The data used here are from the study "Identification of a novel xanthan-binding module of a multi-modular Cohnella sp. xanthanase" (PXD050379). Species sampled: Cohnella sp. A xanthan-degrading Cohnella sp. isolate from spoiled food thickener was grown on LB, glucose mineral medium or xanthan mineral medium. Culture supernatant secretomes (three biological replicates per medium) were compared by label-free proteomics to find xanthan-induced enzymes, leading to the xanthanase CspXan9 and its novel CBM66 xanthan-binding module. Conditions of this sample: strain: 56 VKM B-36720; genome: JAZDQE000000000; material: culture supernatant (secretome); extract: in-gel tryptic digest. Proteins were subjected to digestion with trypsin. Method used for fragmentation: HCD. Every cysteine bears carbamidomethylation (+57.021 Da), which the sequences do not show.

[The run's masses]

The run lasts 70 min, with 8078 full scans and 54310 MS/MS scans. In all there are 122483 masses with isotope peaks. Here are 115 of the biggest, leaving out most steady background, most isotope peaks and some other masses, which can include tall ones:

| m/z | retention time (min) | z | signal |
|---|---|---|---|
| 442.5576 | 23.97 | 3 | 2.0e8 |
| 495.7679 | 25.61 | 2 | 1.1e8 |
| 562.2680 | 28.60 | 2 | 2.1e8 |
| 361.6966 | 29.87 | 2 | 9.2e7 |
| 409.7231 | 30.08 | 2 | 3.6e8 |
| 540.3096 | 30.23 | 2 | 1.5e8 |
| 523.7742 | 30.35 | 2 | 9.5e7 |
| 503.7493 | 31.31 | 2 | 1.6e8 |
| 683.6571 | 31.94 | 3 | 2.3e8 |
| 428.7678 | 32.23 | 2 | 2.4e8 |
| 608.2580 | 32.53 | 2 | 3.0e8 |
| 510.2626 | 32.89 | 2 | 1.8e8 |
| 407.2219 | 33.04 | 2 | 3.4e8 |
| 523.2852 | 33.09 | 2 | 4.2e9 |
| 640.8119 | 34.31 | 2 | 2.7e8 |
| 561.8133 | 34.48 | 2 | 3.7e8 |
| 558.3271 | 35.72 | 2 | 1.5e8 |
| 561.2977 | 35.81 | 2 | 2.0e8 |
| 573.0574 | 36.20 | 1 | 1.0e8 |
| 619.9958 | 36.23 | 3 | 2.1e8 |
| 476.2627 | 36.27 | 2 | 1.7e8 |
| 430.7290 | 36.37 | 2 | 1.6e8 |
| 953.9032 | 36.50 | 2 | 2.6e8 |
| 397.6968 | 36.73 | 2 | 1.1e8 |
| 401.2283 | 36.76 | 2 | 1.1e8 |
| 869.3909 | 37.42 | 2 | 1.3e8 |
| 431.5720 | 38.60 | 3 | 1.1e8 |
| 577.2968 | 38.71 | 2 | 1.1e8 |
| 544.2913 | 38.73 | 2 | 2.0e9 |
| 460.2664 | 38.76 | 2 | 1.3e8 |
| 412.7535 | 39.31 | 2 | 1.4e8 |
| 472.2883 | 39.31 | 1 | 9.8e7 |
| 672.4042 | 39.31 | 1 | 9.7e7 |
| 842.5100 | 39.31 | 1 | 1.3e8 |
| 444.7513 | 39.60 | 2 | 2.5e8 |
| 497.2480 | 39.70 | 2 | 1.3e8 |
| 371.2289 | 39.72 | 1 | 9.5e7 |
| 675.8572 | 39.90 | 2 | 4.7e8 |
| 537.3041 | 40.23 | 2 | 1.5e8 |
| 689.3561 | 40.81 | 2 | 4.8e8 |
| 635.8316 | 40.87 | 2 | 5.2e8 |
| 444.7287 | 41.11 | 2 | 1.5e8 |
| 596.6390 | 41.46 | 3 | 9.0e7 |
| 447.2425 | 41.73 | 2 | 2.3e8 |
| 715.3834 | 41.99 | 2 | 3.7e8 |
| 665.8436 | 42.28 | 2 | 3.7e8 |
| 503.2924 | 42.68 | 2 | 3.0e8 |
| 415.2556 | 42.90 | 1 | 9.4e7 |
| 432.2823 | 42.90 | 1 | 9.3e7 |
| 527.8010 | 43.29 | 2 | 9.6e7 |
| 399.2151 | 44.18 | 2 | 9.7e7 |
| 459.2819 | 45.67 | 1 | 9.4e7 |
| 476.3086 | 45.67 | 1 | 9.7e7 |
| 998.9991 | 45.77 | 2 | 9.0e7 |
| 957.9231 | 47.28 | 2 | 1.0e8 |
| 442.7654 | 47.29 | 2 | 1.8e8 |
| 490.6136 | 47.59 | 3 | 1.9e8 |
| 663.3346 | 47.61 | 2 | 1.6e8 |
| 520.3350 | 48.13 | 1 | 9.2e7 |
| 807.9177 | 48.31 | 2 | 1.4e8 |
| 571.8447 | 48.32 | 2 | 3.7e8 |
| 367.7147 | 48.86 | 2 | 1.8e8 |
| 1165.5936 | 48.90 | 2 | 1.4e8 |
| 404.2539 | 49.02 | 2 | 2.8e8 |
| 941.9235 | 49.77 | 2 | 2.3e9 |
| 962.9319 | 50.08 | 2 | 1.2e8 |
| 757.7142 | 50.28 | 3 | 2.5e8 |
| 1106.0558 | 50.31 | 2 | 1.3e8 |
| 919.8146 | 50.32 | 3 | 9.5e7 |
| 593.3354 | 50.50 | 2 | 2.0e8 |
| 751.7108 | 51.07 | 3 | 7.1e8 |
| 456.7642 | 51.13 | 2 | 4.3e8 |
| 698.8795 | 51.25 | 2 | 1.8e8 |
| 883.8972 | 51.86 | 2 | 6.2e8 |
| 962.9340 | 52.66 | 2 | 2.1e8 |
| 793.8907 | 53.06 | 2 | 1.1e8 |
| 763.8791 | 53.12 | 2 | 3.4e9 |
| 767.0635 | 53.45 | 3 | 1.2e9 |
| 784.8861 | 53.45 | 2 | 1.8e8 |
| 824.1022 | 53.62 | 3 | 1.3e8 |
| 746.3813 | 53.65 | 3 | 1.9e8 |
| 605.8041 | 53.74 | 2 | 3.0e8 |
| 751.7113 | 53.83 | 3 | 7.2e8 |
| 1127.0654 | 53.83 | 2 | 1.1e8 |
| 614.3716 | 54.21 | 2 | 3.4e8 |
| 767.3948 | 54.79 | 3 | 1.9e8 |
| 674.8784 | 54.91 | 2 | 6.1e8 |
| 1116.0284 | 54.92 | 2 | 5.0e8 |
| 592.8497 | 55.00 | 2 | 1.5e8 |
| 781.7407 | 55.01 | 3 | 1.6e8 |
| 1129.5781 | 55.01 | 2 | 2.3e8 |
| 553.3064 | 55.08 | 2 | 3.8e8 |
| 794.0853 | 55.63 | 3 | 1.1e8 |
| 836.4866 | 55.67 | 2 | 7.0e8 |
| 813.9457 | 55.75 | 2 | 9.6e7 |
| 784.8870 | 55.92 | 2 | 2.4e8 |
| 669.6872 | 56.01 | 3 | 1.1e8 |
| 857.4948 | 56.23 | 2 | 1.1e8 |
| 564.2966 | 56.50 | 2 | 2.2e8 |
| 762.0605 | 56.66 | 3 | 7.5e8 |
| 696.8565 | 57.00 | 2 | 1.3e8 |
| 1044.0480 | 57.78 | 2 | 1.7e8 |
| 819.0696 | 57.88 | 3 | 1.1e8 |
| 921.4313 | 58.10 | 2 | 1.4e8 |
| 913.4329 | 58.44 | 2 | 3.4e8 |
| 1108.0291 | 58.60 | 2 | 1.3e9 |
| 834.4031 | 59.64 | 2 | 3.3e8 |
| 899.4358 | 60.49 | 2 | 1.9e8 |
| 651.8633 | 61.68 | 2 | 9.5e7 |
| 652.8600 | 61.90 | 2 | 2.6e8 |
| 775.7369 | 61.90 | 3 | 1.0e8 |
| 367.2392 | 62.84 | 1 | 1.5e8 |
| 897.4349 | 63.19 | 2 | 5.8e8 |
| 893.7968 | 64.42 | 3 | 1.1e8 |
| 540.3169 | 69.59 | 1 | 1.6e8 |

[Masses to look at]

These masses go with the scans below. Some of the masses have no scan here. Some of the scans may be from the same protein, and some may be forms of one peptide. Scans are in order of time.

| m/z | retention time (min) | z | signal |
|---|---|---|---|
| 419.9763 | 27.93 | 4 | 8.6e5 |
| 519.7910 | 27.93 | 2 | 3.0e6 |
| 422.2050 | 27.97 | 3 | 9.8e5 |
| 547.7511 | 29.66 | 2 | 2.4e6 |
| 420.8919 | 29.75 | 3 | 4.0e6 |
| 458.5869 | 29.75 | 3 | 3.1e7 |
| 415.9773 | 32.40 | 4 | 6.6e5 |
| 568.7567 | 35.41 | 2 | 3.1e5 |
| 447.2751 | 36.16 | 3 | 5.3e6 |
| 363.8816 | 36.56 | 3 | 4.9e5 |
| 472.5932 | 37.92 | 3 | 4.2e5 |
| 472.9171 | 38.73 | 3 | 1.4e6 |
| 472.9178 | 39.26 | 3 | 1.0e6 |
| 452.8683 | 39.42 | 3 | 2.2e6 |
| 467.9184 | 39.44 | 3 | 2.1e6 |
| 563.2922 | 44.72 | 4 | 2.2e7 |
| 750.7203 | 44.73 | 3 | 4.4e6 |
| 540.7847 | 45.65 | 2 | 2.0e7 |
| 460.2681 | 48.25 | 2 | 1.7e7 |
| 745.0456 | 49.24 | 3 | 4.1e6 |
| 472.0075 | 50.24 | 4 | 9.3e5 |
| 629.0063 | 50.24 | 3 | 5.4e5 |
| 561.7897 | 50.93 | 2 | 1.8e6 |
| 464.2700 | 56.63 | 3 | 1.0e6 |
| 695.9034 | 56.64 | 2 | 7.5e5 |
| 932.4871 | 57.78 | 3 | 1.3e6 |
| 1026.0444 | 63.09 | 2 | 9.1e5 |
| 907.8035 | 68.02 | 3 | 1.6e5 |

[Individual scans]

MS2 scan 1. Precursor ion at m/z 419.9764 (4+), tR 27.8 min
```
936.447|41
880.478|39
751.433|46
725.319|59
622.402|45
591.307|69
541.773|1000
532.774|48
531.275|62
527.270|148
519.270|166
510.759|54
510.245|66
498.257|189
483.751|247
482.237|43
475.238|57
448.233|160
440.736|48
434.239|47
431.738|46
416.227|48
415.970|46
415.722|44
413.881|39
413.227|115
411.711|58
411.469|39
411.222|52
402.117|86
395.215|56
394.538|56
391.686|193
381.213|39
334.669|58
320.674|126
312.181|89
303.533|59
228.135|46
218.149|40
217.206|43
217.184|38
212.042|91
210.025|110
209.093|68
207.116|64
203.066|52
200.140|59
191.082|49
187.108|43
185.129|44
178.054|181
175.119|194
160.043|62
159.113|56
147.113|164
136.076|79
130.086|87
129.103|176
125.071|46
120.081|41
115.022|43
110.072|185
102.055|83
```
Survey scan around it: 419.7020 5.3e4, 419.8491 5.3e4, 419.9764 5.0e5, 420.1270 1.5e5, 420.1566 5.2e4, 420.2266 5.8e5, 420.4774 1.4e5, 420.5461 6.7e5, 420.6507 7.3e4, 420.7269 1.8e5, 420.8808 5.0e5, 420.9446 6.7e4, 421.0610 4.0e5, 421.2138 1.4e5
Best match: M[Oxidation]RINHNIAALNTHR [confident]
Peak identities: 110.072 (Imm-H); 175.119 (y1+); 207.116 (y3++); 312.181 (y2+); 334.669 (b5++); 391.686 (b6++); 395.215 (y3-H2O+); 413.227 (y3+); 415.722 (precursor-NH3++++); 415.970 (precursor-NH3++++ iso1); 448.233 (b7++); 475.238 (b8-NH3++); 483.751 (b8++); 510.245 (y4-NH3+); 510.759 (b9-NH3++); 519.270 (b9++); 527.270 (y4+); 531.275 (b4+)

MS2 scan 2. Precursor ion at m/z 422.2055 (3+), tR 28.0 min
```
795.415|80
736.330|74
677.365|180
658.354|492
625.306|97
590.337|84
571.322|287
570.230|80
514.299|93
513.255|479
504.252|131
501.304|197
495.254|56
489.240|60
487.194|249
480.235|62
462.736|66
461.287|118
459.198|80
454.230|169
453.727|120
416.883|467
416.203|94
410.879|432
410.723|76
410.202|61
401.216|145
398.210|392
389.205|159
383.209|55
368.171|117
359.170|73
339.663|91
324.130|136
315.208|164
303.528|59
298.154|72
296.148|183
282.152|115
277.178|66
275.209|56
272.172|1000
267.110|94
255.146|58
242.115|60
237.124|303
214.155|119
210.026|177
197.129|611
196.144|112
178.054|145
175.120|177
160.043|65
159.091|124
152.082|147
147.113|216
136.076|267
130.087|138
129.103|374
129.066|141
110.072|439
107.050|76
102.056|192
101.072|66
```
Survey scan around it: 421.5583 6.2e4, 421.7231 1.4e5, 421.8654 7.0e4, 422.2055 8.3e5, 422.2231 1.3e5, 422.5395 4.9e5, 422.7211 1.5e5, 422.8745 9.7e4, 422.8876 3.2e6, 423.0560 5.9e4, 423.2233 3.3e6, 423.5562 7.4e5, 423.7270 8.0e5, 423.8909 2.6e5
Best match: [Acetyl]-HSGYTSEWKK [tentative]
Peak identities: 102.056 (Imm-E); 110.072 (Imm-H); 129.103 (y1-H2O+); 130.087 (y1-NH3+); 136.076 (Imm-Y); 147.113 (y1+); 152.082 (a1+); 159.091 (Imm-W); 267.110 (b2+); 275.209 (y2+); 324.130 (b3+); 416.203 (precursor-H2O+++); 459.198 (a4+); 461.287 (y3+); 487.194 (b4+); 570.230 (b5-H2O+); 590.337 (y4+); 677.365 (y5+)

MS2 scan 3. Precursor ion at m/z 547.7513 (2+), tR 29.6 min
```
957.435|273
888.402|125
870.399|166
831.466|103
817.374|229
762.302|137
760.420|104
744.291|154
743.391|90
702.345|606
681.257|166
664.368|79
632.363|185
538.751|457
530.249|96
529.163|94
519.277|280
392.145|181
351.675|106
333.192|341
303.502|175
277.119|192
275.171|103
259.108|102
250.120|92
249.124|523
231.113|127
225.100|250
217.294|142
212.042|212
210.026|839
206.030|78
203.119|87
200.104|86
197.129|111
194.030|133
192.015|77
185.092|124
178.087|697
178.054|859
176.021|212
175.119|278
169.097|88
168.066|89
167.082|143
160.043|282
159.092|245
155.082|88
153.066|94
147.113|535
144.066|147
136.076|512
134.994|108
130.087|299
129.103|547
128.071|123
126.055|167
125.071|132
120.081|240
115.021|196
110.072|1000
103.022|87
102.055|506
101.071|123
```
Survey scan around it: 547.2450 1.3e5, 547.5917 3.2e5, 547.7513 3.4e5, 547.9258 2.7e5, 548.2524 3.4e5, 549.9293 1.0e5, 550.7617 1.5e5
Best match: HSGYTSEWK [fairly confident]
Peak identities: 102.055 (Imm-E); 110.072 (Imm-H); 129.103 (y1-H2O+); 130.087 (y1-NH3+); 136.076 (Imm-Y); 147.113 (y1+); 159.092 (Imm-W); 225.100 (b2+); 333.192 (y2+); 538.751 (precursor-H2O++); 744.291 (b7-H2O+); 762.302 (b7+); 870.399 (y7+); 957.435 (y8+)
Probably co-isolated: AHDENNEAQIGDTVK [z=3] - 519.277 (y5+); 632.363 (y6+); 681.257 (b6+); 760.420 (y7+)

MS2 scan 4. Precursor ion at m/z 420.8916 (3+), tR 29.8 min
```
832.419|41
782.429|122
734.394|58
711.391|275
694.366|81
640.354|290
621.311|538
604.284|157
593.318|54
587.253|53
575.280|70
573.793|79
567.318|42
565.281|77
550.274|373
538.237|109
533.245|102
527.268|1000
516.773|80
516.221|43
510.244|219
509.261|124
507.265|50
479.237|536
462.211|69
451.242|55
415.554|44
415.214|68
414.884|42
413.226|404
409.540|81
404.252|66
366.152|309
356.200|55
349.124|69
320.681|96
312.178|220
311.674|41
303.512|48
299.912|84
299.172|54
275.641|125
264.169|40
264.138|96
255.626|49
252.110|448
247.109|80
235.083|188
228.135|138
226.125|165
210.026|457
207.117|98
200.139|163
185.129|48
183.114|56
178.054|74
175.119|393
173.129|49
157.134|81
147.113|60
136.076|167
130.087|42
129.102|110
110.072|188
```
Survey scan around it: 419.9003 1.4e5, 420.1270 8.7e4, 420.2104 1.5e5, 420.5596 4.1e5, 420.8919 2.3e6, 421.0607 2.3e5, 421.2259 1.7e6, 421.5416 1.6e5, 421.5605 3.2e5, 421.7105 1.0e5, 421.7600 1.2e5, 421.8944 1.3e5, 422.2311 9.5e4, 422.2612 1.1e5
Against scan 1, this peptide measures about 416.22 Da lighter. The peaks in common include scan 1's y1+, y2+, y3+, y3++ and y4+. Shifted by that mass, divided by the ion's charge: that scan's b8++ to 275.641 (b5++ here).
Best match: NHNIAALNTHR [confident]
Peak identities: 110.072 (Imm-H); 157.134 (int IA-CO); 175.119 (y1+); 185.129 (int IA); 200.139 (int NI-CO); 207.117 (y3++); 228.135 (int NI); 235.083 (b2-NH3+); 252.110 (b2+); 255.626 (y4-NH3++); 264.138 (y4++); 275.641 (b5++); 299.172 (int NIA); 311.674 (y5-H2O++); 312.178 (y2+); 320.681 (y5++); 349.124 (b3-NH3+); 356.200 (y6++); 366.152 (b3+); 413.226 (y3+); 414.884 (precursor-H2O+++); 415.214 (precursor-NH3+++); 451.242 (a4+); 462.211 (b4-NH3+); 479.237 (b4+); 509.261 (y4-H2O+); 510.244 (y4-NH3+); 527.268 (y4+); 533.245 (b5-NH3+); 550.274 (b5+); 593.318 (a6+); 604.284 (b6-NH3+); 621.311 (b6+); 640.354 (y5+); 694.366 (y6-NH3+); 711.391 (y6+); 734.394 (b7+); 782.429 (y7+)

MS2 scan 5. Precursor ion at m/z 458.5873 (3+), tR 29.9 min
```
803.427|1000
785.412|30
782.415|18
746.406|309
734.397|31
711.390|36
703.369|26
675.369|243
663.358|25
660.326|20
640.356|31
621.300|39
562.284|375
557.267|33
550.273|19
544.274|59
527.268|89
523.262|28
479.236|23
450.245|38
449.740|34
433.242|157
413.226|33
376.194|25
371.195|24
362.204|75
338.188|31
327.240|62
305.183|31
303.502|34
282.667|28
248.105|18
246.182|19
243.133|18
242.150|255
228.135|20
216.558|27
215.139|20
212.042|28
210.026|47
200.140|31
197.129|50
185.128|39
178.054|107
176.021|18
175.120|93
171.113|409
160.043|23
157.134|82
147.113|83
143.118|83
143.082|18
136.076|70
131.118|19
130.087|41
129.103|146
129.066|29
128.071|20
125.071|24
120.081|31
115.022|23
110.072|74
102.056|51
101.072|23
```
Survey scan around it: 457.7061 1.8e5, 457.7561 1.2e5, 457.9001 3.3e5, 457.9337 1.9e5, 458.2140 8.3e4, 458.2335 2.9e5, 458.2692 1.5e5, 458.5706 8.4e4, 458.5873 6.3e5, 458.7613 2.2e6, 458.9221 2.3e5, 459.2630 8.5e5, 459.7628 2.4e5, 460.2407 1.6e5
Compared with scan 4, the neutral mass is about 113.09 Da heavier. The two peak together, so the shorter may have broken off the longer in the ion source. The peaks in common include scan 4's y1+, y3+, y4+, y5+ and y6+. Moved by the same mass: that scan's b3+ to 479.236 (b4+ here), b5+ to 663.358 (b6+ here), b6+ to 734.397 (b7+ here).
Best match: INHNIAALNTHR [fairly confident]
Peak identities: 110.072 (Imm-H); 175.120 (y1+); 200.140 (a2+); 228.135 (b2+); 413.226 (y3+); 479.236 (b4+); 527.268 (y4+); 640.356 (y5+); 663.358 (b6+); 711.390 (y6+); 734.397 (b7+)

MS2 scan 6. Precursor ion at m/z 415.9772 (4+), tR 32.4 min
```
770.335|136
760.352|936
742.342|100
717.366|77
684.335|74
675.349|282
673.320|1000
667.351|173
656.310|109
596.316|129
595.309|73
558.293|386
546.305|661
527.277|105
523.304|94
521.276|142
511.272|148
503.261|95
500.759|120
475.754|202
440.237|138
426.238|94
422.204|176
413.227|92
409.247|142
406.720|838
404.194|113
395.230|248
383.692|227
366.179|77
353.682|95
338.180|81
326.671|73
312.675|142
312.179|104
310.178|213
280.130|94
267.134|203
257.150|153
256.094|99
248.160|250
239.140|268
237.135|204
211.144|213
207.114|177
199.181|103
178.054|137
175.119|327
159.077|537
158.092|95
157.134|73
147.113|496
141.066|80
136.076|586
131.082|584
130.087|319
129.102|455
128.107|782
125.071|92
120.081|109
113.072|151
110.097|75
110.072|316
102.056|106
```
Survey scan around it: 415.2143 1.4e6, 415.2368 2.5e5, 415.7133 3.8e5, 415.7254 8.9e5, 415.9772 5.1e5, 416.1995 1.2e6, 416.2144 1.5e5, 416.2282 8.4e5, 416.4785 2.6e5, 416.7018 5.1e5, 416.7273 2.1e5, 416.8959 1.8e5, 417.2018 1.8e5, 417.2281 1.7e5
Compared with scan 1, the neutral mass is about 16.00 Da lighter. Recurring here: that scan's y1+, y2+, y3+ and y3++. Shifted by that mass, divided by the ion's charge: scan 1's b5++ to 326.671, b6++ to 383.692, b7++ to 440.237, b8++ to 475.754, b9++ to 511.272.
Best match: MRINHNIAALNTHR [confident]
Peak identities: 110.072 (Imm-H); 158.092 (y1-NH3+); 175.119 (y1+); 207.114 (y3++); 312.179 (y2+); 326.671 (b5++); 383.692 (b6++); 413.227 (y3+); 440.237 (b7++); 475.754 (b8++); 511.272 (b9++)

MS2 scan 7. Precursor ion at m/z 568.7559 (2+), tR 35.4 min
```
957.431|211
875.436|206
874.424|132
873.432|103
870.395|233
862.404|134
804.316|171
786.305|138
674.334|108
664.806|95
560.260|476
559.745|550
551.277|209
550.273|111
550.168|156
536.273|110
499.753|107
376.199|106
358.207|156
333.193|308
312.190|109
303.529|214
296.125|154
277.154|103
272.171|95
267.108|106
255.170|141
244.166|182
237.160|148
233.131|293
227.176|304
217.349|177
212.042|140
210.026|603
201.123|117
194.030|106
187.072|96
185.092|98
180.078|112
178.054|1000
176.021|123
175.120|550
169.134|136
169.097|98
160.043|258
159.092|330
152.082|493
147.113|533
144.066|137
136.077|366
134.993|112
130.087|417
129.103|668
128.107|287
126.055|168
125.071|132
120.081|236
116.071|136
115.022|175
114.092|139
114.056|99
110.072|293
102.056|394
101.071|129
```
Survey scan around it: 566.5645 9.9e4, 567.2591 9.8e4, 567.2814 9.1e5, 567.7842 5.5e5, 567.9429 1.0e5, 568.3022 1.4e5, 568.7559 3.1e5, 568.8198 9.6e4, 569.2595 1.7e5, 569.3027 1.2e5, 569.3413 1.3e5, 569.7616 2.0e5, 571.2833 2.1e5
Compared with scan 3, this peptide measures about 42.01 Da heavier. Recurring here: scan 3's y1+, y2+, y7+ and y8+. Shifted by that mass: that scan's b2+ to 267.108, b7+ to 804.316.
Best match: [Acetyl]-HSGYTSEWK [leaning]
Peak identities: 102.056 (Imm-E); 110.072 (Imm-H); 129.103 (y1-H2O+); 130.087 (y1-NH3+); 136.077 (Imm-Y); 147.113 (y1+); 152.082 (a1+); 159.092 (Imm-W); 180.078 (b1+); 267.108 (b2+); 333.193 (y2+); 559.745 (precursor-H2O++); 786.305 (b7-H2O+); 804.316 (b7+); 870.395 (y7+); 957.431 (y8+)

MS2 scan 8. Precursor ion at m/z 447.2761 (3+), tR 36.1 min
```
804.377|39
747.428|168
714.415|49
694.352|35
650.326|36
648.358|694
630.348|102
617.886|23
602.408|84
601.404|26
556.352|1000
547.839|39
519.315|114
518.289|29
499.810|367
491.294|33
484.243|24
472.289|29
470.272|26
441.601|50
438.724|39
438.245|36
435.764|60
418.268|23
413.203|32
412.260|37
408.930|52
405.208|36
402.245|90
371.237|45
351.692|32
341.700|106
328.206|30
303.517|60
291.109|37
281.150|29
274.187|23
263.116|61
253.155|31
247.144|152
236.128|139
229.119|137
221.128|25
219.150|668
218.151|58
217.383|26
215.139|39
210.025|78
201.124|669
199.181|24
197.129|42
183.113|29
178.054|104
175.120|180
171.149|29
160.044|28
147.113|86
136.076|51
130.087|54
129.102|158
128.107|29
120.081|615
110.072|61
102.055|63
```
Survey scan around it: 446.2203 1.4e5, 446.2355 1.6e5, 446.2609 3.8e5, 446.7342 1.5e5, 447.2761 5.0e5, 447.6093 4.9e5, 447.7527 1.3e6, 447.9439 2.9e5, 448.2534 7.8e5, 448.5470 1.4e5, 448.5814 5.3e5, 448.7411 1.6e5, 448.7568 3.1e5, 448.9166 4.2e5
Best match: DIIKRPVITER [leaning]; or DLIKRPVITER [doubtful]
Peak identities, taking the likeliest candidate: 102.055 (Imm-E); 175.120 (y1+); 201.124 (a2+); 229.119 (b2+); 371.237 (y9+++); 405.208 (y3+); 408.930 (y10+++); 435.764 (y7++); 441.601 (precursor-NH3+++); 491.294 (y8-NH3++); 499.810 (y8++); 518.289 (y4+); 547.839 (y9-NH3++); 556.352 (y9++); 714.415 (y6+)

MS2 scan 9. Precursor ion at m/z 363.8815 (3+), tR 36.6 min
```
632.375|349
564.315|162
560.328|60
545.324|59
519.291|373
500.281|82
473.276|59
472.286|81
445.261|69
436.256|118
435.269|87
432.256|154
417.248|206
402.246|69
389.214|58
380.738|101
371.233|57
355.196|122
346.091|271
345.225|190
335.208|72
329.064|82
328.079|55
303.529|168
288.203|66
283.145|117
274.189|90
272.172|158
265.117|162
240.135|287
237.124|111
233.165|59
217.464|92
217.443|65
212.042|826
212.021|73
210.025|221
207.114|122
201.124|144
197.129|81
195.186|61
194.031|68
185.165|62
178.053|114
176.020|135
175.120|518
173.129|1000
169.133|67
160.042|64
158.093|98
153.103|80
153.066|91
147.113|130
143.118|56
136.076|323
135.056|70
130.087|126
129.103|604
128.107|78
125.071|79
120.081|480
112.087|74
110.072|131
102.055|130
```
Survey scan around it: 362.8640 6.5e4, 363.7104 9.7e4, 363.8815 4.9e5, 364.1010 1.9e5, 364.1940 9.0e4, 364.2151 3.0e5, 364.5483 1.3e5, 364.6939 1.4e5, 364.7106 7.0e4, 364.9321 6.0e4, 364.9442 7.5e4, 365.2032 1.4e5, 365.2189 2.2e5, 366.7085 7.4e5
Best match: SLEKLSSGLR [confident]
Peak identities: 102.055 (Imm-E); 112.087 (Imm-R-NH3); 158.093 (y1-NH3+); 173.129 (a2+); 175.120 (y1+); 201.124 (b2+); 288.203 (y2+); 345.225 (y3+); 380.738 (y7++); 432.256 (y4+); 436.256 (y8-H2O++); 445.261 (y8++); 519.291 (y5+); 632.375 (y6+)

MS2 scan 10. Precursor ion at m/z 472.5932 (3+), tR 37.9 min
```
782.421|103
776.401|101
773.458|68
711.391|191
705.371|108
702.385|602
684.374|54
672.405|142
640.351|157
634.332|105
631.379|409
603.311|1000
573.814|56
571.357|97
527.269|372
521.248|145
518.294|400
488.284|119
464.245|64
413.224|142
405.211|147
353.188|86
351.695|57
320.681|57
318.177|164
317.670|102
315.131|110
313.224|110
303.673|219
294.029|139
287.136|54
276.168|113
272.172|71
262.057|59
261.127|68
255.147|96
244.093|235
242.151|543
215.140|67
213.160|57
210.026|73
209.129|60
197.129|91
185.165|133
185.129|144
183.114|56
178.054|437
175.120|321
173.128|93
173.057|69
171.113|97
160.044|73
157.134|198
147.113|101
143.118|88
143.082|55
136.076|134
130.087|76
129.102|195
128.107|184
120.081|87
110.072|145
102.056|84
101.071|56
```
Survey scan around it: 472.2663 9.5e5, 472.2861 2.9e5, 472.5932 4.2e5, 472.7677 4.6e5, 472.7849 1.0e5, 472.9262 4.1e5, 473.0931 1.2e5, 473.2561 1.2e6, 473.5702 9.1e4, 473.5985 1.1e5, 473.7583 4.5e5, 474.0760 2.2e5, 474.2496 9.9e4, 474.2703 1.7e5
Relative to scan 5, the neutral mass is about 42.02 Da heavier. Shared peaks include scan 5's y1+, y3+, y4+, y5+ and y6+. Moved by the same mass: scan 5's b4+ to 521.248, b6+ to 705.371, b7+ to 776.401.
Best match: [Acetyl]-INHNIAALNTHR [tentative]
Peak identities: 110.072 (Imm-H); 128.107 (a1+); 175.120 (y1+); 242.151 (a2+); 261.127 (b4++); 317.670 (b5++); 320.681 (y5++); 353.188 (b6++); 413.224 (y3+); 521.248 (b4+); 527.269 (y4+); 573.814 (y10++); 634.332 (b5+); 640.351 (y5+); 705.371 (b6+); 711.391 (y6+); 776.401 (b7+); 782.421 (y7+)

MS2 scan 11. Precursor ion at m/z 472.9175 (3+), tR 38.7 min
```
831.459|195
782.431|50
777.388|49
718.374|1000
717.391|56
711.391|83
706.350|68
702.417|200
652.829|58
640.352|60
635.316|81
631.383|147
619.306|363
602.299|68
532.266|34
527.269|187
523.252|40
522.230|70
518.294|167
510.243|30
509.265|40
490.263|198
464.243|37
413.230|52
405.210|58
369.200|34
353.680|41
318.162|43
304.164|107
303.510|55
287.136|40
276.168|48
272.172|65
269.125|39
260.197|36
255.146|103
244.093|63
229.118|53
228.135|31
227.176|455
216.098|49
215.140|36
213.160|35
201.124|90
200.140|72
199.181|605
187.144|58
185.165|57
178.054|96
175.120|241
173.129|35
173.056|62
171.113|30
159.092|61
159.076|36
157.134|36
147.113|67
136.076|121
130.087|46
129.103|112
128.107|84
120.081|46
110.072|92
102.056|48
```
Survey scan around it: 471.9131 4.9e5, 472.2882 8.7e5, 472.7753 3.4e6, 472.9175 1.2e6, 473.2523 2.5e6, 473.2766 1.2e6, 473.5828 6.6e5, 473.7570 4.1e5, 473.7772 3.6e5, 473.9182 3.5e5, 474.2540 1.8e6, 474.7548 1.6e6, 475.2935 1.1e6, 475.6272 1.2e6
Best match: [Carbamyl]-INHNIAALNTHR [doubtful]
Peak identities: 110.072 (Imm-H); 129.103 (a1+); 175.120 (y1+); 318.162 (b5++); 353.680 (b6++); 413.230 (y3+); 509.265 (y4-H2O+); 510.243 (y4-NH3+); 527.269 (y4+); 635.316 (b5+); 640.352 (y5+); 706.350 (b6+); 711.391 (y6+); 777.388 (b7+); 782.431 (y7+)

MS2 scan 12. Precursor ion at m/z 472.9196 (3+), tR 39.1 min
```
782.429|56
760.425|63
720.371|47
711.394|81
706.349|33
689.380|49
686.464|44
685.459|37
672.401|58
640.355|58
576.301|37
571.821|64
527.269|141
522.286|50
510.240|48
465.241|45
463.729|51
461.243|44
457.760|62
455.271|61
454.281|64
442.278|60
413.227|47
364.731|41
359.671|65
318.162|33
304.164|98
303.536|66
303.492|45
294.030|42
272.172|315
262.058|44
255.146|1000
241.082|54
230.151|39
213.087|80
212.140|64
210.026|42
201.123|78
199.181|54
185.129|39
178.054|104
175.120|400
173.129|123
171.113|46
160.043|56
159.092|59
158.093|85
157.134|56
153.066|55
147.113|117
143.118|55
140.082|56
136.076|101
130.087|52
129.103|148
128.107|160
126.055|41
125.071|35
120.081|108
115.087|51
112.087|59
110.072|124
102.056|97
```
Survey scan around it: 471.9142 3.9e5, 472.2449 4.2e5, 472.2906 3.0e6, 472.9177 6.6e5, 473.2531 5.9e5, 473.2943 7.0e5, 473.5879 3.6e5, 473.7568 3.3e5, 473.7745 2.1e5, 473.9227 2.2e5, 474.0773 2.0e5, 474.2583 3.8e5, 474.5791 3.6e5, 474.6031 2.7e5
Against scan 5, the neutral mass is about 43.00 Da heavier. Recurring here: that scan's y1+, y3+, y4+, y5+ and y6+.
Best match: [Carbamyl]-INHNIAALNTHR [leaning]
Peak identities: 110.072 (Imm-H); 112.087 (Imm-R-NH3); 129.103 (a1+); 158.093 (y1-NH3+); 175.120 (y1+); 413.227 (y3+); 510.240 (y4-NH3+); 527.269 (y4+); 640.355 (y5+); 711.394 (y6+); 782.429 (y7+)

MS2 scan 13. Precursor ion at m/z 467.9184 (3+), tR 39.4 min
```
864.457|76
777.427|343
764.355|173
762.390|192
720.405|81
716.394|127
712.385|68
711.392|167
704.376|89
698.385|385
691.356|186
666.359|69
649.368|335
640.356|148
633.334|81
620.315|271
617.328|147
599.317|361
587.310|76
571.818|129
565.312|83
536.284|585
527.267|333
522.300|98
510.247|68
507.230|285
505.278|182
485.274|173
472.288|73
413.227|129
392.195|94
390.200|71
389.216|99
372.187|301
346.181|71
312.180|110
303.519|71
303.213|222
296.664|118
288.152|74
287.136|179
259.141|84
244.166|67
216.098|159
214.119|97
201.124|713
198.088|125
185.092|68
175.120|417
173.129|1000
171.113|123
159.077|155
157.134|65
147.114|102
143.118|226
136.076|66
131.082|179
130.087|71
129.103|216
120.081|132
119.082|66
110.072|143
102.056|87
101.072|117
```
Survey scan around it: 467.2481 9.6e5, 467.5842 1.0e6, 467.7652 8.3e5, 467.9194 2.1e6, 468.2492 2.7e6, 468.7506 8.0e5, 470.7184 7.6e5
Against scan 5, this peptide measures about 27.99 Da heavier. The peaks in common include that scan's y1+, y3+, y4+, y5+ and y6+. Moved by the same mass: scan 5's b4+ to 507.230, b6+ to 691.356, b7+ to 762.390.
Best match: [Formyl]-INHNIAALNTHR [leaning]
Peak identities: 110.072 (Imm-H); 175.120 (y1+); 312.180 (y2+); 346.181 (b6++); 413.227 (y3+); 505.278 (y9++); 507.230 (b4+); 510.247 (y4-NH3+); 527.267 (y4+); 620.315 (b5+); 640.356 (y5+); 691.356 (b6+); 711.392 (y6+); 762.390 (b7+)

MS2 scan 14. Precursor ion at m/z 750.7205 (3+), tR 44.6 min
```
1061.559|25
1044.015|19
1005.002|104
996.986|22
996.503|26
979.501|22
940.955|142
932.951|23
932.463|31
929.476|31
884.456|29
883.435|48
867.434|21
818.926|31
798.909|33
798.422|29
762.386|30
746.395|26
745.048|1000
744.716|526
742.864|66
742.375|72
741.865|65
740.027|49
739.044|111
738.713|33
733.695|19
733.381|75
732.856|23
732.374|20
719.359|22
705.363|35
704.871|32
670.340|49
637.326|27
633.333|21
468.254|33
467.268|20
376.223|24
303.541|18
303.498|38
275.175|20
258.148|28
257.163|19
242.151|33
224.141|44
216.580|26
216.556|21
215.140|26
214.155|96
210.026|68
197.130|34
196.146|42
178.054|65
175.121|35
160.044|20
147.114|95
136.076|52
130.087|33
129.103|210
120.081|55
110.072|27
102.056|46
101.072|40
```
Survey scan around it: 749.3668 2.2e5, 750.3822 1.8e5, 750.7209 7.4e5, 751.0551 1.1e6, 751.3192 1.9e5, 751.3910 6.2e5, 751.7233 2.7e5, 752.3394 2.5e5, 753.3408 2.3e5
Best match: QLKDEIDRIGNTTEFNTQK [confident]
Peak identities: 101.072 (a1+); 102.056 (Imm-E); 120.081 (Imm-F); 129.103 (y1-H2O+); 130.087 (y1-NH3+); 147.114 (y1+); 214.155 (a2+); 224.141 (b2-H2O+); 242.151 (b2+); 257.163 (y2-H2O+); 258.148 (y2-NH3+); 275.175 (y2+); 376.223 (y3+); 467.268 (b4-H2O+); 468.254 (b4-NH3+); 633.333 (b11-NH3++); 637.326 (y5+); 670.340 (y17+++); 704.871 (y12++); 744.716 (precursor-H2O+++); 745.048 (precursor-NH3+++); 762.386 (y13++); 798.422 (b14-H2O++); 798.909 (b14-NH3++); 818.926 (y14++); 867.434 (y7+); 883.435 (y15++); 929.476 (b16-NH3++); 932.463 (y16-NH3++); 940.955 (y16++); 979.501 (b17-H2O++); 996.503 (y17-NH3++); 1005.002 (y17++); 1044.015 (b18-NH3++); 1061.559 (y18++)

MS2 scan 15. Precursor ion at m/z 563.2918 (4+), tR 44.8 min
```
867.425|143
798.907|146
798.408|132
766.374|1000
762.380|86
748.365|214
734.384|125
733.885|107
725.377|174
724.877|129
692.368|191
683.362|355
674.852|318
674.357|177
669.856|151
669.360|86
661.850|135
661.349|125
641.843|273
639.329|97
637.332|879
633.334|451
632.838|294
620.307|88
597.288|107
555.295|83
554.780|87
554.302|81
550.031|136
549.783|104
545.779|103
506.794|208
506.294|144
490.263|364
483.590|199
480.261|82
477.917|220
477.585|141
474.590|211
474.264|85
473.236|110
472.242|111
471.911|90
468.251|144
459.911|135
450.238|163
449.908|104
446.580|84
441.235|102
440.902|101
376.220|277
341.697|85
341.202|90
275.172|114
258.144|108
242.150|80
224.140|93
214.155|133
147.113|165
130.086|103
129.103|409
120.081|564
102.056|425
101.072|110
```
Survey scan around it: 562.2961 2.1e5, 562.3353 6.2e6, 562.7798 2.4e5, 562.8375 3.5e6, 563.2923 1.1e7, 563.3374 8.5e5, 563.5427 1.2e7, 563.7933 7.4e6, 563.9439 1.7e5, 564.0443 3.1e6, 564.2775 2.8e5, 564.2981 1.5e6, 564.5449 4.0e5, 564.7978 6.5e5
The same neutral mass as scan 14, in a different charge state and at about the same time. Shared peaks include that scan's b2+, y1+, y2+, y3+, y5+, y7+ and y13++.
Best match: QLKDEIDRIGNTTEFNTQK [confident]
Peak identities: 101.072 (a1+); 102.056 (Imm-E); 120.081 (Imm-F); 129.103 (y1-H2O+); 130.086 (y1-NH3+); 147.113 (y1+); 214.155 (a2+); 224.140 (b2-H2O+); 242.150 (b2+); 258.144 (y2-NH3+); 275.172 (y2+); 376.220 (y3+); 468.251 (b4-NH3+); 473.236 (y4-NH3+); 490.263 (y4+); 597.288 (b5-NH3+); 620.307 (y5-NH3+); 632.838 (b11-H2O++); 633.334 (b11-NH3++); 637.332 (y5+); 641.843 (b11++); 683.362 (b12-H2O++); 692.368 (b12++); 733.885 (b13-H2O++); 734.384 (b13-NH3++); 748.365 (y6-H2O+); 762.380 (y13++); 766.374 (y6+); 798.408 (b14-H2O++); 798.907 (b14-H2O++ iso1); 867.425 (y7+)

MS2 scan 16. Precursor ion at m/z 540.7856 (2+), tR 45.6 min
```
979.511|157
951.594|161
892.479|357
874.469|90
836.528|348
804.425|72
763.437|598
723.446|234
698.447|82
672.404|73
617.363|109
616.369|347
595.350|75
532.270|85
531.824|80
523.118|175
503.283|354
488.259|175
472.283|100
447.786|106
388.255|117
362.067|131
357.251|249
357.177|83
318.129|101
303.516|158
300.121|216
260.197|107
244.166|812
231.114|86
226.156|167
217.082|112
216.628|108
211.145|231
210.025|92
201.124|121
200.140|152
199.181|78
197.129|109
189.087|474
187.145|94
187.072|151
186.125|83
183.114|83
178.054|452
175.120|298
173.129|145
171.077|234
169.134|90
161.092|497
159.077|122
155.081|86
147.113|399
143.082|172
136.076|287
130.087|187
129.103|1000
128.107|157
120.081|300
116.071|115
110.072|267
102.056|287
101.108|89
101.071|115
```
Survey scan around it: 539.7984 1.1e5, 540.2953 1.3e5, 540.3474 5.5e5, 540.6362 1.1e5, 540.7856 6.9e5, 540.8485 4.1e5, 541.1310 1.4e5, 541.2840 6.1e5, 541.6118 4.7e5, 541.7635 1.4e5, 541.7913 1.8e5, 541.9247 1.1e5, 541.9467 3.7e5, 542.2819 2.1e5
Best match: TSEFIDQLK [confident]
Peak identities: 101.071 (Imm-Q); 101.108 (Imm-K); 102.056 (Imm-E); 120.081 (Imm-F); 129.103 (y1-H2O+); 130.087 (y1-NH3+); 147.113 (y1+); 161.092 (a2+); 171.077 (b2-H2O+); 189.087 (b2+); 260.197 (y2+); 300.121 (b3-H2O+); 318.129 (b3+); 357.177 (int IDQ); 388.255 (y3+); 503.283 (y4+); 532.270 (precursor-NH3++); 616.369 (y5+); 763.437 (y6+); 874.469 (y7-H2O+); 892.479 (y7+); 979.511 (y8+)
Probably co-isolated: KGPVLIDIPK [z=2] - 186.125 (b2+); 244.166 (y2+); 357.251 (y3+); 698.447 (y6+); 836.528 (b8+); 951.594 (y9+)

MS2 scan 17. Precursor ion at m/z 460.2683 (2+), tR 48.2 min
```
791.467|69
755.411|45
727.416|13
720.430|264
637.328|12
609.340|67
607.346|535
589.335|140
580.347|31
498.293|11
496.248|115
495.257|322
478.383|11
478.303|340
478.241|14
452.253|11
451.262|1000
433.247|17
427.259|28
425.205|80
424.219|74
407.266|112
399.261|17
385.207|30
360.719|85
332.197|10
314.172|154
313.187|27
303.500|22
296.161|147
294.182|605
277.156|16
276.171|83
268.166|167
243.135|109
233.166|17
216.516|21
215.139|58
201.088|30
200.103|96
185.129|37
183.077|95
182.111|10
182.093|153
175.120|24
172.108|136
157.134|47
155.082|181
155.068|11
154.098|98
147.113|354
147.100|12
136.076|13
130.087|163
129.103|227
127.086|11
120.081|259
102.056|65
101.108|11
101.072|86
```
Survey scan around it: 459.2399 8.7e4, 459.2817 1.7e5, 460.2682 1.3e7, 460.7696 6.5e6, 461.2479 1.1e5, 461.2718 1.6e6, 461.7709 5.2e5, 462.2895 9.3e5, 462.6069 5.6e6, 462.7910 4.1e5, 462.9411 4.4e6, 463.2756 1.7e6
Best match: QAIEAIFK [confident]
Peak identities: 101.072 (a1+); 101.108 (Imm-K); 102.056 (Imm-E); 120.081 (Imm-F); 129.103 (y1-H2O+); 130.087 (y1-NH3+); 147.113 (y1+); 157.134 (int AI-CO); 172.108 (a2+); 182.093 (b2-H2O+); 183.077 (b2-NH3+); 185.129 (int AI); 200.103 (b2+); 201.088 (int EA); 215.139 (int IE-CO); 243.135 (int IE); 276.171 (y2-H2O+); 277.156 (y2-NH3+); 294.182 (y2+); 296.161 (b3-NH3+); 313.187 (b3+); 314.172 (int AIE); 332.197 (int AIF); 360.719 (y6++); 385.207 (int AIEA); 407.266 (y3+); 424.219 (b4-H2O+); 425.205 (b4-NH3+); 427.259 (int IEAI); 451.262 (precursor-H2O++); 478.303 (y4+); 495.257 (b5-H2O+); 589.335 (y5-H2O+); 607.346 (y5+); 720.430 (y6+); 755.411 (b7-H2O+); 791.467 (y7+)

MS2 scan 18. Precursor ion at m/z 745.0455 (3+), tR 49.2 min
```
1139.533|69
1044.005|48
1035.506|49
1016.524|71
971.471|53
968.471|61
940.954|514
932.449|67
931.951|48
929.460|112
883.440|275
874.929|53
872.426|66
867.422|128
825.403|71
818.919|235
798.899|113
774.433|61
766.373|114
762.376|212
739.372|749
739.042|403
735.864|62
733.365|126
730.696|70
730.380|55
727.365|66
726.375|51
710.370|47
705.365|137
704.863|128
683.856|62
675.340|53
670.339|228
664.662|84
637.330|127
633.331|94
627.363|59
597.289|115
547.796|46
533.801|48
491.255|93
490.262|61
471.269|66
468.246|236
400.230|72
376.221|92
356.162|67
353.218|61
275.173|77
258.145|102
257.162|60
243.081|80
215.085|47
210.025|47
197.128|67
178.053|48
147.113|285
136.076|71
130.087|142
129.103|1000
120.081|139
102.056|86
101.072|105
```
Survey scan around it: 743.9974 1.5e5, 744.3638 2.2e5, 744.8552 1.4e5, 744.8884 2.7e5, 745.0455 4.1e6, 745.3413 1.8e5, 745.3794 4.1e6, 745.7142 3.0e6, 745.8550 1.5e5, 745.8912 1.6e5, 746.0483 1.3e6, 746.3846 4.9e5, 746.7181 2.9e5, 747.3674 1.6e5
Relative to scan 15, the neutral mass is about 17.02 Da lighter. Shared peaks include that scan's y1+, y2+, y3+, y4+, y5+, y6+, y7+ and y13++. Moved by the same mass, divided by the ion's charge: that scan's b11++ to 633.331, b12++ to 683.856.
Best match: [Gln->pyro-Glu]-QLKDEIDRIGNTTEFNTQK [confident]
Peak identities: 101.072 (Imm-Q); 102.056 (Imm-E); 120.081 (Imm-F); 129.103 (y1-H2O+); 130.087 (y1-NH3+); 147.113 (y1+); 197.128 (a2+); 257.162 (y2-H2O+); 258.145 (y2-NH3+); 275.173 (y2+); 353.218 (b3+); 376.221 (y3+); 468.246 (b4+); 490.262 (y4+); 491.255 (b8++); 547.796 (b9++); 597.289 (b5+); 633.331 (b11++); 637.330 (y5+); 670.339 (y17+++); 675.340 (b12-NH3++); 683.856 (b12++); 704.863 (y12++); 705.365 (y12++ iso1); 710.370 (b6+); 739.042 (precursor-H2O+++); 739.372 (precursor-NH3+++); 762.376 (y13++); 766.373 (y6+); 798.899 (b14++); 818.919 (y14++); 825.403 (b7+); 867.422 (y7+); 872.426 (b15++); 874.929 (y15-NH3++); 883.440 (y15++); 929.460 (b16++); 931.951 (y16-H2O++); 932.449 (y16-NH3++); 940.954 (y16++); 968.471 (y8+); 971.471 (b17-NH3++); 1044.005 (b18++); 1139.533 (y10+)

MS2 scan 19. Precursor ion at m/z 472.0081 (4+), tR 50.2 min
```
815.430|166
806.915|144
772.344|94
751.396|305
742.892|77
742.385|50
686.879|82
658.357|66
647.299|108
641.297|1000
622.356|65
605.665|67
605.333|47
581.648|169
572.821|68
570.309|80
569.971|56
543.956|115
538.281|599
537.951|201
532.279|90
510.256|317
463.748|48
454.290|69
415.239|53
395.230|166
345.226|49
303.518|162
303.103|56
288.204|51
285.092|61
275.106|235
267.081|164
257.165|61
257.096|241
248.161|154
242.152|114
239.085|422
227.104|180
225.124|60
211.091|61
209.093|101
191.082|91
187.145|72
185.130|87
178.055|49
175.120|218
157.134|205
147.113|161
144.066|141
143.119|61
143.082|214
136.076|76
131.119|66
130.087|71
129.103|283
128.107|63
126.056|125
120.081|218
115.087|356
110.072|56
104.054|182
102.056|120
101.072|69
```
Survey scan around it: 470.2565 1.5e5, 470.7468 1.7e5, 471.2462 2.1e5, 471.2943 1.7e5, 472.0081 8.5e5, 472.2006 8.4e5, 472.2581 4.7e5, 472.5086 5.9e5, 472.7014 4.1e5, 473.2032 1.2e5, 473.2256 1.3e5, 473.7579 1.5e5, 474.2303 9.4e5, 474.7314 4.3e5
Best match: AAIQEEVKQLKDEIDR [confident]
Peak identities: 101.072 (Imm-Q); 102.056 (Imm-E); 115.087 (a2+); 143.082 (b2+); 175.120 (y1+); 415.239 (y10+++); 532.279 (y4+); 543.956 (y13+++); 572.821 (y9++); 581.648 (y14+++); 605.333 (y15+++); 605.665 (y15+++ iso1); 622.356 (y10++); 647.299 (y5+); 686.879 (y11++); 742.385 (y12-H2O++); 742.892 (y12-NH3++); 751.396 (y12++); 806.915 (y13-NH3++); 815.430 (y13++)

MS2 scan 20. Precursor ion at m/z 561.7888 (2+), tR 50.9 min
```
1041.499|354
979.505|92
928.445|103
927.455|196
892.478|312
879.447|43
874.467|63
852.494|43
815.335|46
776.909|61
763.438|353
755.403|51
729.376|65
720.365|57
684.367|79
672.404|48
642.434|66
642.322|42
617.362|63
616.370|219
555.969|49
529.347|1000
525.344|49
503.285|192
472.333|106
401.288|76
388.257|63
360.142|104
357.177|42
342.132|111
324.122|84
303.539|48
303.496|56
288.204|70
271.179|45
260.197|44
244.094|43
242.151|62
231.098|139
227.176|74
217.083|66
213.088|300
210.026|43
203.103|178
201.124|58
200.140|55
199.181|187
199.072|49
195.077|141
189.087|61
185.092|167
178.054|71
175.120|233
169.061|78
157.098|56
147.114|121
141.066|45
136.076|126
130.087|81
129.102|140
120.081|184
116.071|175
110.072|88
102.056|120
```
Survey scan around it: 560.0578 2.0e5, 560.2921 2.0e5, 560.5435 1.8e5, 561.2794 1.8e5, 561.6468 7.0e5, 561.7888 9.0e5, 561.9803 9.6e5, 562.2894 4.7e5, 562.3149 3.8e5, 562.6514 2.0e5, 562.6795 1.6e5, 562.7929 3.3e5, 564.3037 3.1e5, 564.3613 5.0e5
Relative to scan 16, the neutral mass is about 42.01 Da heavier. Shared peaks include scan 16's y1+, y2+, y3+, y4+, y5+, y6+, y7+ and y8+. Shifted by that mass: scan 16's b2+ to 231.098, b3+ to 360.142.
Best match: [Acetyl]-TSEFIDQLK [leaning]
Peak identities: 102.056 (Imm-E); 116.071 (a1+); 120.081 (Imm-F); 129.102 (y1-H2O+); 130.087 (y1-NH3+); 147.114 (y1+); 203.103 (a2+); 213.088 (b2-H2O+); 231.098 (b2+); 260.197 (y2+); 342.132 (b3-H2O+); 357.177 (int IDQ); 360.142 (b3+); 388.257 (y3+); 503.285 (y4+); 616.370 (y5+); 763.438 (y6+); 874.467 (y7-H2O+); 892.478 (y7+); 979.505 (y8+)

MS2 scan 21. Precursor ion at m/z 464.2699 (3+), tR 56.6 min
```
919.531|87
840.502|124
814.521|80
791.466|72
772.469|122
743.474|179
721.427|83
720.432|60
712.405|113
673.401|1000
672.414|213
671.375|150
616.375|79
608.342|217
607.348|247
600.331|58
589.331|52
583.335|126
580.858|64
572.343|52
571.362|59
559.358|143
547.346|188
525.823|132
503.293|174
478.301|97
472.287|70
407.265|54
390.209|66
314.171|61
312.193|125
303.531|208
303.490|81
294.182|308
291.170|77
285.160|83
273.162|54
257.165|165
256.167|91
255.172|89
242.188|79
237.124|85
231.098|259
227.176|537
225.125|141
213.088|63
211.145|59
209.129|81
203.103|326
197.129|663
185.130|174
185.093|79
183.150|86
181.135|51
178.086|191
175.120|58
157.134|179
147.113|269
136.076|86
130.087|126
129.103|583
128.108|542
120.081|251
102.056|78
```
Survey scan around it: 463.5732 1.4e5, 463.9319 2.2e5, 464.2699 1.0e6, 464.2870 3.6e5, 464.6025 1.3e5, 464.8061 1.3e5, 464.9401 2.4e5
Compared with scan 17, the neutral mass is about 471.27 Da heavier. The peaks in common include scan 17's y1+, y2+, y3+, y4+, y5+, y6+ and y7+. Shifted by that mass: scan 17's b2+ to 671.375 (b6+ here).
Best match: TEIKQAIEAIFK [confident]
Peak identities: 102.056 (Imm-E); 120.081 (Imm-F); 129.103 (y1-H2O+); 130.087 (y1-NH3+); 147.113 (y1+); 203.103 (a2+); 213.088 (b2-H2O+); 231.098 (b2+); 294.182 (y2+); 314.171 (int AIE); 407.265 (y3+); 478.301 (y4+); 572.343 (y10-NH3++); 580.858 (y10++); 589.331 (y5-H2O+); 600.331 (b5+); 607.348 (y5+); 671.375 (b6+); 720.432 (y6+); 791.466 (y7+); 919.531 (y8+)

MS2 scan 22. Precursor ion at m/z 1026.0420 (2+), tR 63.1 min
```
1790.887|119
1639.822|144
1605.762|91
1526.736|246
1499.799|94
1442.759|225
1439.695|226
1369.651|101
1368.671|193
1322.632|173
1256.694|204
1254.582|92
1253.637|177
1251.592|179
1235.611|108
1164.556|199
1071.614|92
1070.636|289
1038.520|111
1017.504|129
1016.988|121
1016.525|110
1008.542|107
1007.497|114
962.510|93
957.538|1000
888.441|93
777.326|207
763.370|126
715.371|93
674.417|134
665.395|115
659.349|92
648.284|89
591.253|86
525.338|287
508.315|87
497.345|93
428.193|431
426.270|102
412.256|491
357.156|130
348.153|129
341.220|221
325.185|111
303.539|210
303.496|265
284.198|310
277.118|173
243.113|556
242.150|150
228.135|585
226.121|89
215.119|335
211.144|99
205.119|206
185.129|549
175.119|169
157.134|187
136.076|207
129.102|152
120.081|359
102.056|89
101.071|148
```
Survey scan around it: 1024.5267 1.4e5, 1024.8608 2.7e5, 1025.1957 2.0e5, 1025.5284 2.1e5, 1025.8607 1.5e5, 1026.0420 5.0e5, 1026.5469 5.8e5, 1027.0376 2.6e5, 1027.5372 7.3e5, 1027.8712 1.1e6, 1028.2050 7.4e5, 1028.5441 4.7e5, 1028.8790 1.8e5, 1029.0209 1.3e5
Best match: AIVQLSADSKPLEFFEASV [confident]
Peak identities: 101.071 (Imm-Q); 102.056 (Imm-E); 120.081 (Imm-F); 157.134 (a2+); 185.129 (b2+); 205.119 (y2+); 284.198 (b3+); 341.220 (int IVQ); 348.153 (int FEA); 412.256 (b4+); 426.270 (int SKPL); 497.345 (a5+); 508.315 (b5-NH3+); 525.338 (b5+); 665.395 (b7-H2O+); 763.370 (int PLEFFE); 1038.520 (y9+); 1235.611 (y11-H2O+); 1253.637 (y11+); 1368.671 (y12+); 1439.695 (y13+); 1499.799 (b14+); 1526.736 (y14+); 1639.822 (y15+)

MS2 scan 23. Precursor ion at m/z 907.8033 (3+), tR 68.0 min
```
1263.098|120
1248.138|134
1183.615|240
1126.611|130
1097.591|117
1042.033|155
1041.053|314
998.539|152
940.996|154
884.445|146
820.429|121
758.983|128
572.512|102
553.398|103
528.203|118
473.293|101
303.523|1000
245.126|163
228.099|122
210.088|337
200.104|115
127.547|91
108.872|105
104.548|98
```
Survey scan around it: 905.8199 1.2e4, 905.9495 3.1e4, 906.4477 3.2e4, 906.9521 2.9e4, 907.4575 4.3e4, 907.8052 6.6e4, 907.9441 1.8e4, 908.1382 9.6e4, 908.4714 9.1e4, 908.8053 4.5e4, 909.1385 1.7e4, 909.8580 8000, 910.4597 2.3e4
Best match: [Acetyl]-NAQDGISLIQTAEGALNETHSILQR [tentative]
Peak identities: 200.104 (a2+); 210.088 (b2-H2O+); 228.099 (b2+); 528.203 (b5+); 820.429 (y15++); 884.445 (y16++); 940.996 (y17++); 1041.053 (y19++); 1097.591 (y9+); 1183.615 (b11+)

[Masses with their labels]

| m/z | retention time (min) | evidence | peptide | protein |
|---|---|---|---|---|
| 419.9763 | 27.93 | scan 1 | M[Oxidation]RINHNIAALNTHR | Flagellin (A0ABT6TU15) |
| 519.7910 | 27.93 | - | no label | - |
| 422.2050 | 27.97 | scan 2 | [Acetyl]-HSGYTSEWKK (uncertain) | rplW, if the peptide is right |
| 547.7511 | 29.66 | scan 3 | HSGYTSEWK | rplW |
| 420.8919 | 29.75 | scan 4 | NHNIAALNTHR | Flagellin (A0ABT6TU15) |
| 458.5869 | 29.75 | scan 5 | INHNIAALNTHR | Flagellin (A0ABT6TU15) |
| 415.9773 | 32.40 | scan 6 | MRINHNIAALNTHR | Flagellin (A0ABT6TU15) |
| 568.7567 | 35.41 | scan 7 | [Acetyl]-HSGYTSEWK (uncertain) | rplW, if the peptide is right |
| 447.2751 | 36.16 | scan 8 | DIIKRPVITER (I or L uncertain) | rplW |
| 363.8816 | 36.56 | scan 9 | SLEKLSSGLR | Flagellin (A0ABT6TU15) |
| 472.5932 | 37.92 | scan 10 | [Acetyl]-INHNIAALNTHR (uncertain) | Flagellin (A0ABT6TU15), if the peptide is right |
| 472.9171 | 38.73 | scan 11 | [Carbamyl]-INHNIAALNTHR (only a guess) | Flagellin (A0ABT6TU15), if the peptide is right |
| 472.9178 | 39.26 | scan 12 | [Carbamyl]-INHNIAALNTHR (uncertain) | Flagellin (A0ABT6TU15), if the peptide is right |
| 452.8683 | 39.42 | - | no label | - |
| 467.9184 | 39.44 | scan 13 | [Formyl]-INHNIAALNTHR (uncertain) | Flagellin (A0ABT6TU15), if the peptide is right |
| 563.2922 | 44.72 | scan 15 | QLKDEIDRIGNTTEFNTQK | Flagellin (A0ABT6TU15) |
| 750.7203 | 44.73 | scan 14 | QLKDEIDRIGNTTEFNTQK | Flagellin (A0ABT6TU15) |
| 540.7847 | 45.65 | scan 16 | TSEFIDQLK | rplW |
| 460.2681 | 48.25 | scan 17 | QAIEAIFK | rplW |
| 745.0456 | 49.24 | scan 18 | [Gln->pyro-Glu]-QLKDEIDRIGNTTEFNTQK | Flagellin (A0ABT6TU15) |
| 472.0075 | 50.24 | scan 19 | AAIQEEVKQLKDEIDR | Flagellin (A0ABT6TU15) |
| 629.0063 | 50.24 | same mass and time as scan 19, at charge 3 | AAIQEEVKQLKDEIDR | Flagellin (A0ABT6TU15) |
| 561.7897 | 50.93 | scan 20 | [Acetyl]-TSEFIDQLK (uncertain) | rplW, if the peptide is right |
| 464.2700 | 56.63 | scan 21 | TEIKQAIEAIFK | rplW |
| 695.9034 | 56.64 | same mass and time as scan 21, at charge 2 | TEIKQAIEAIFK | rplW |
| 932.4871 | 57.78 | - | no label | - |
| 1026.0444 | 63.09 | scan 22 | AIVQLSADSKPLEFFEASV | rplW |
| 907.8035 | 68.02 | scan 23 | [Acetyl]-NAQDGISLIQTAEGALNETHSILQR (only a guess) | Flagellin (A0ABT6TU15), if the peptide is right |

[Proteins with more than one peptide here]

- Scans 1, 4, 5, 6, 9, 14, 15, 18 and 19: 6 peptides of Flagellin (KB449_35815, A0ABT6TU15, Cohnella hashimotonis). These scans cover residues 1-14, 26-35 and 108-134 of its 538 residues. Scans 10, 11, 12, 13 and 23 may belong here too.
- Scans 3, 8, 16, 17, 21 and 22: 6 peptides of Large ribosomal subunit protein uL23 (rplW, A0ABT6TC19, Cohnella hashimotonis). These scans cover residues 6-25, 37-48, 69-77 and 79-97 of its 97 residues. Scans 2, 7 and 20 may belong here too.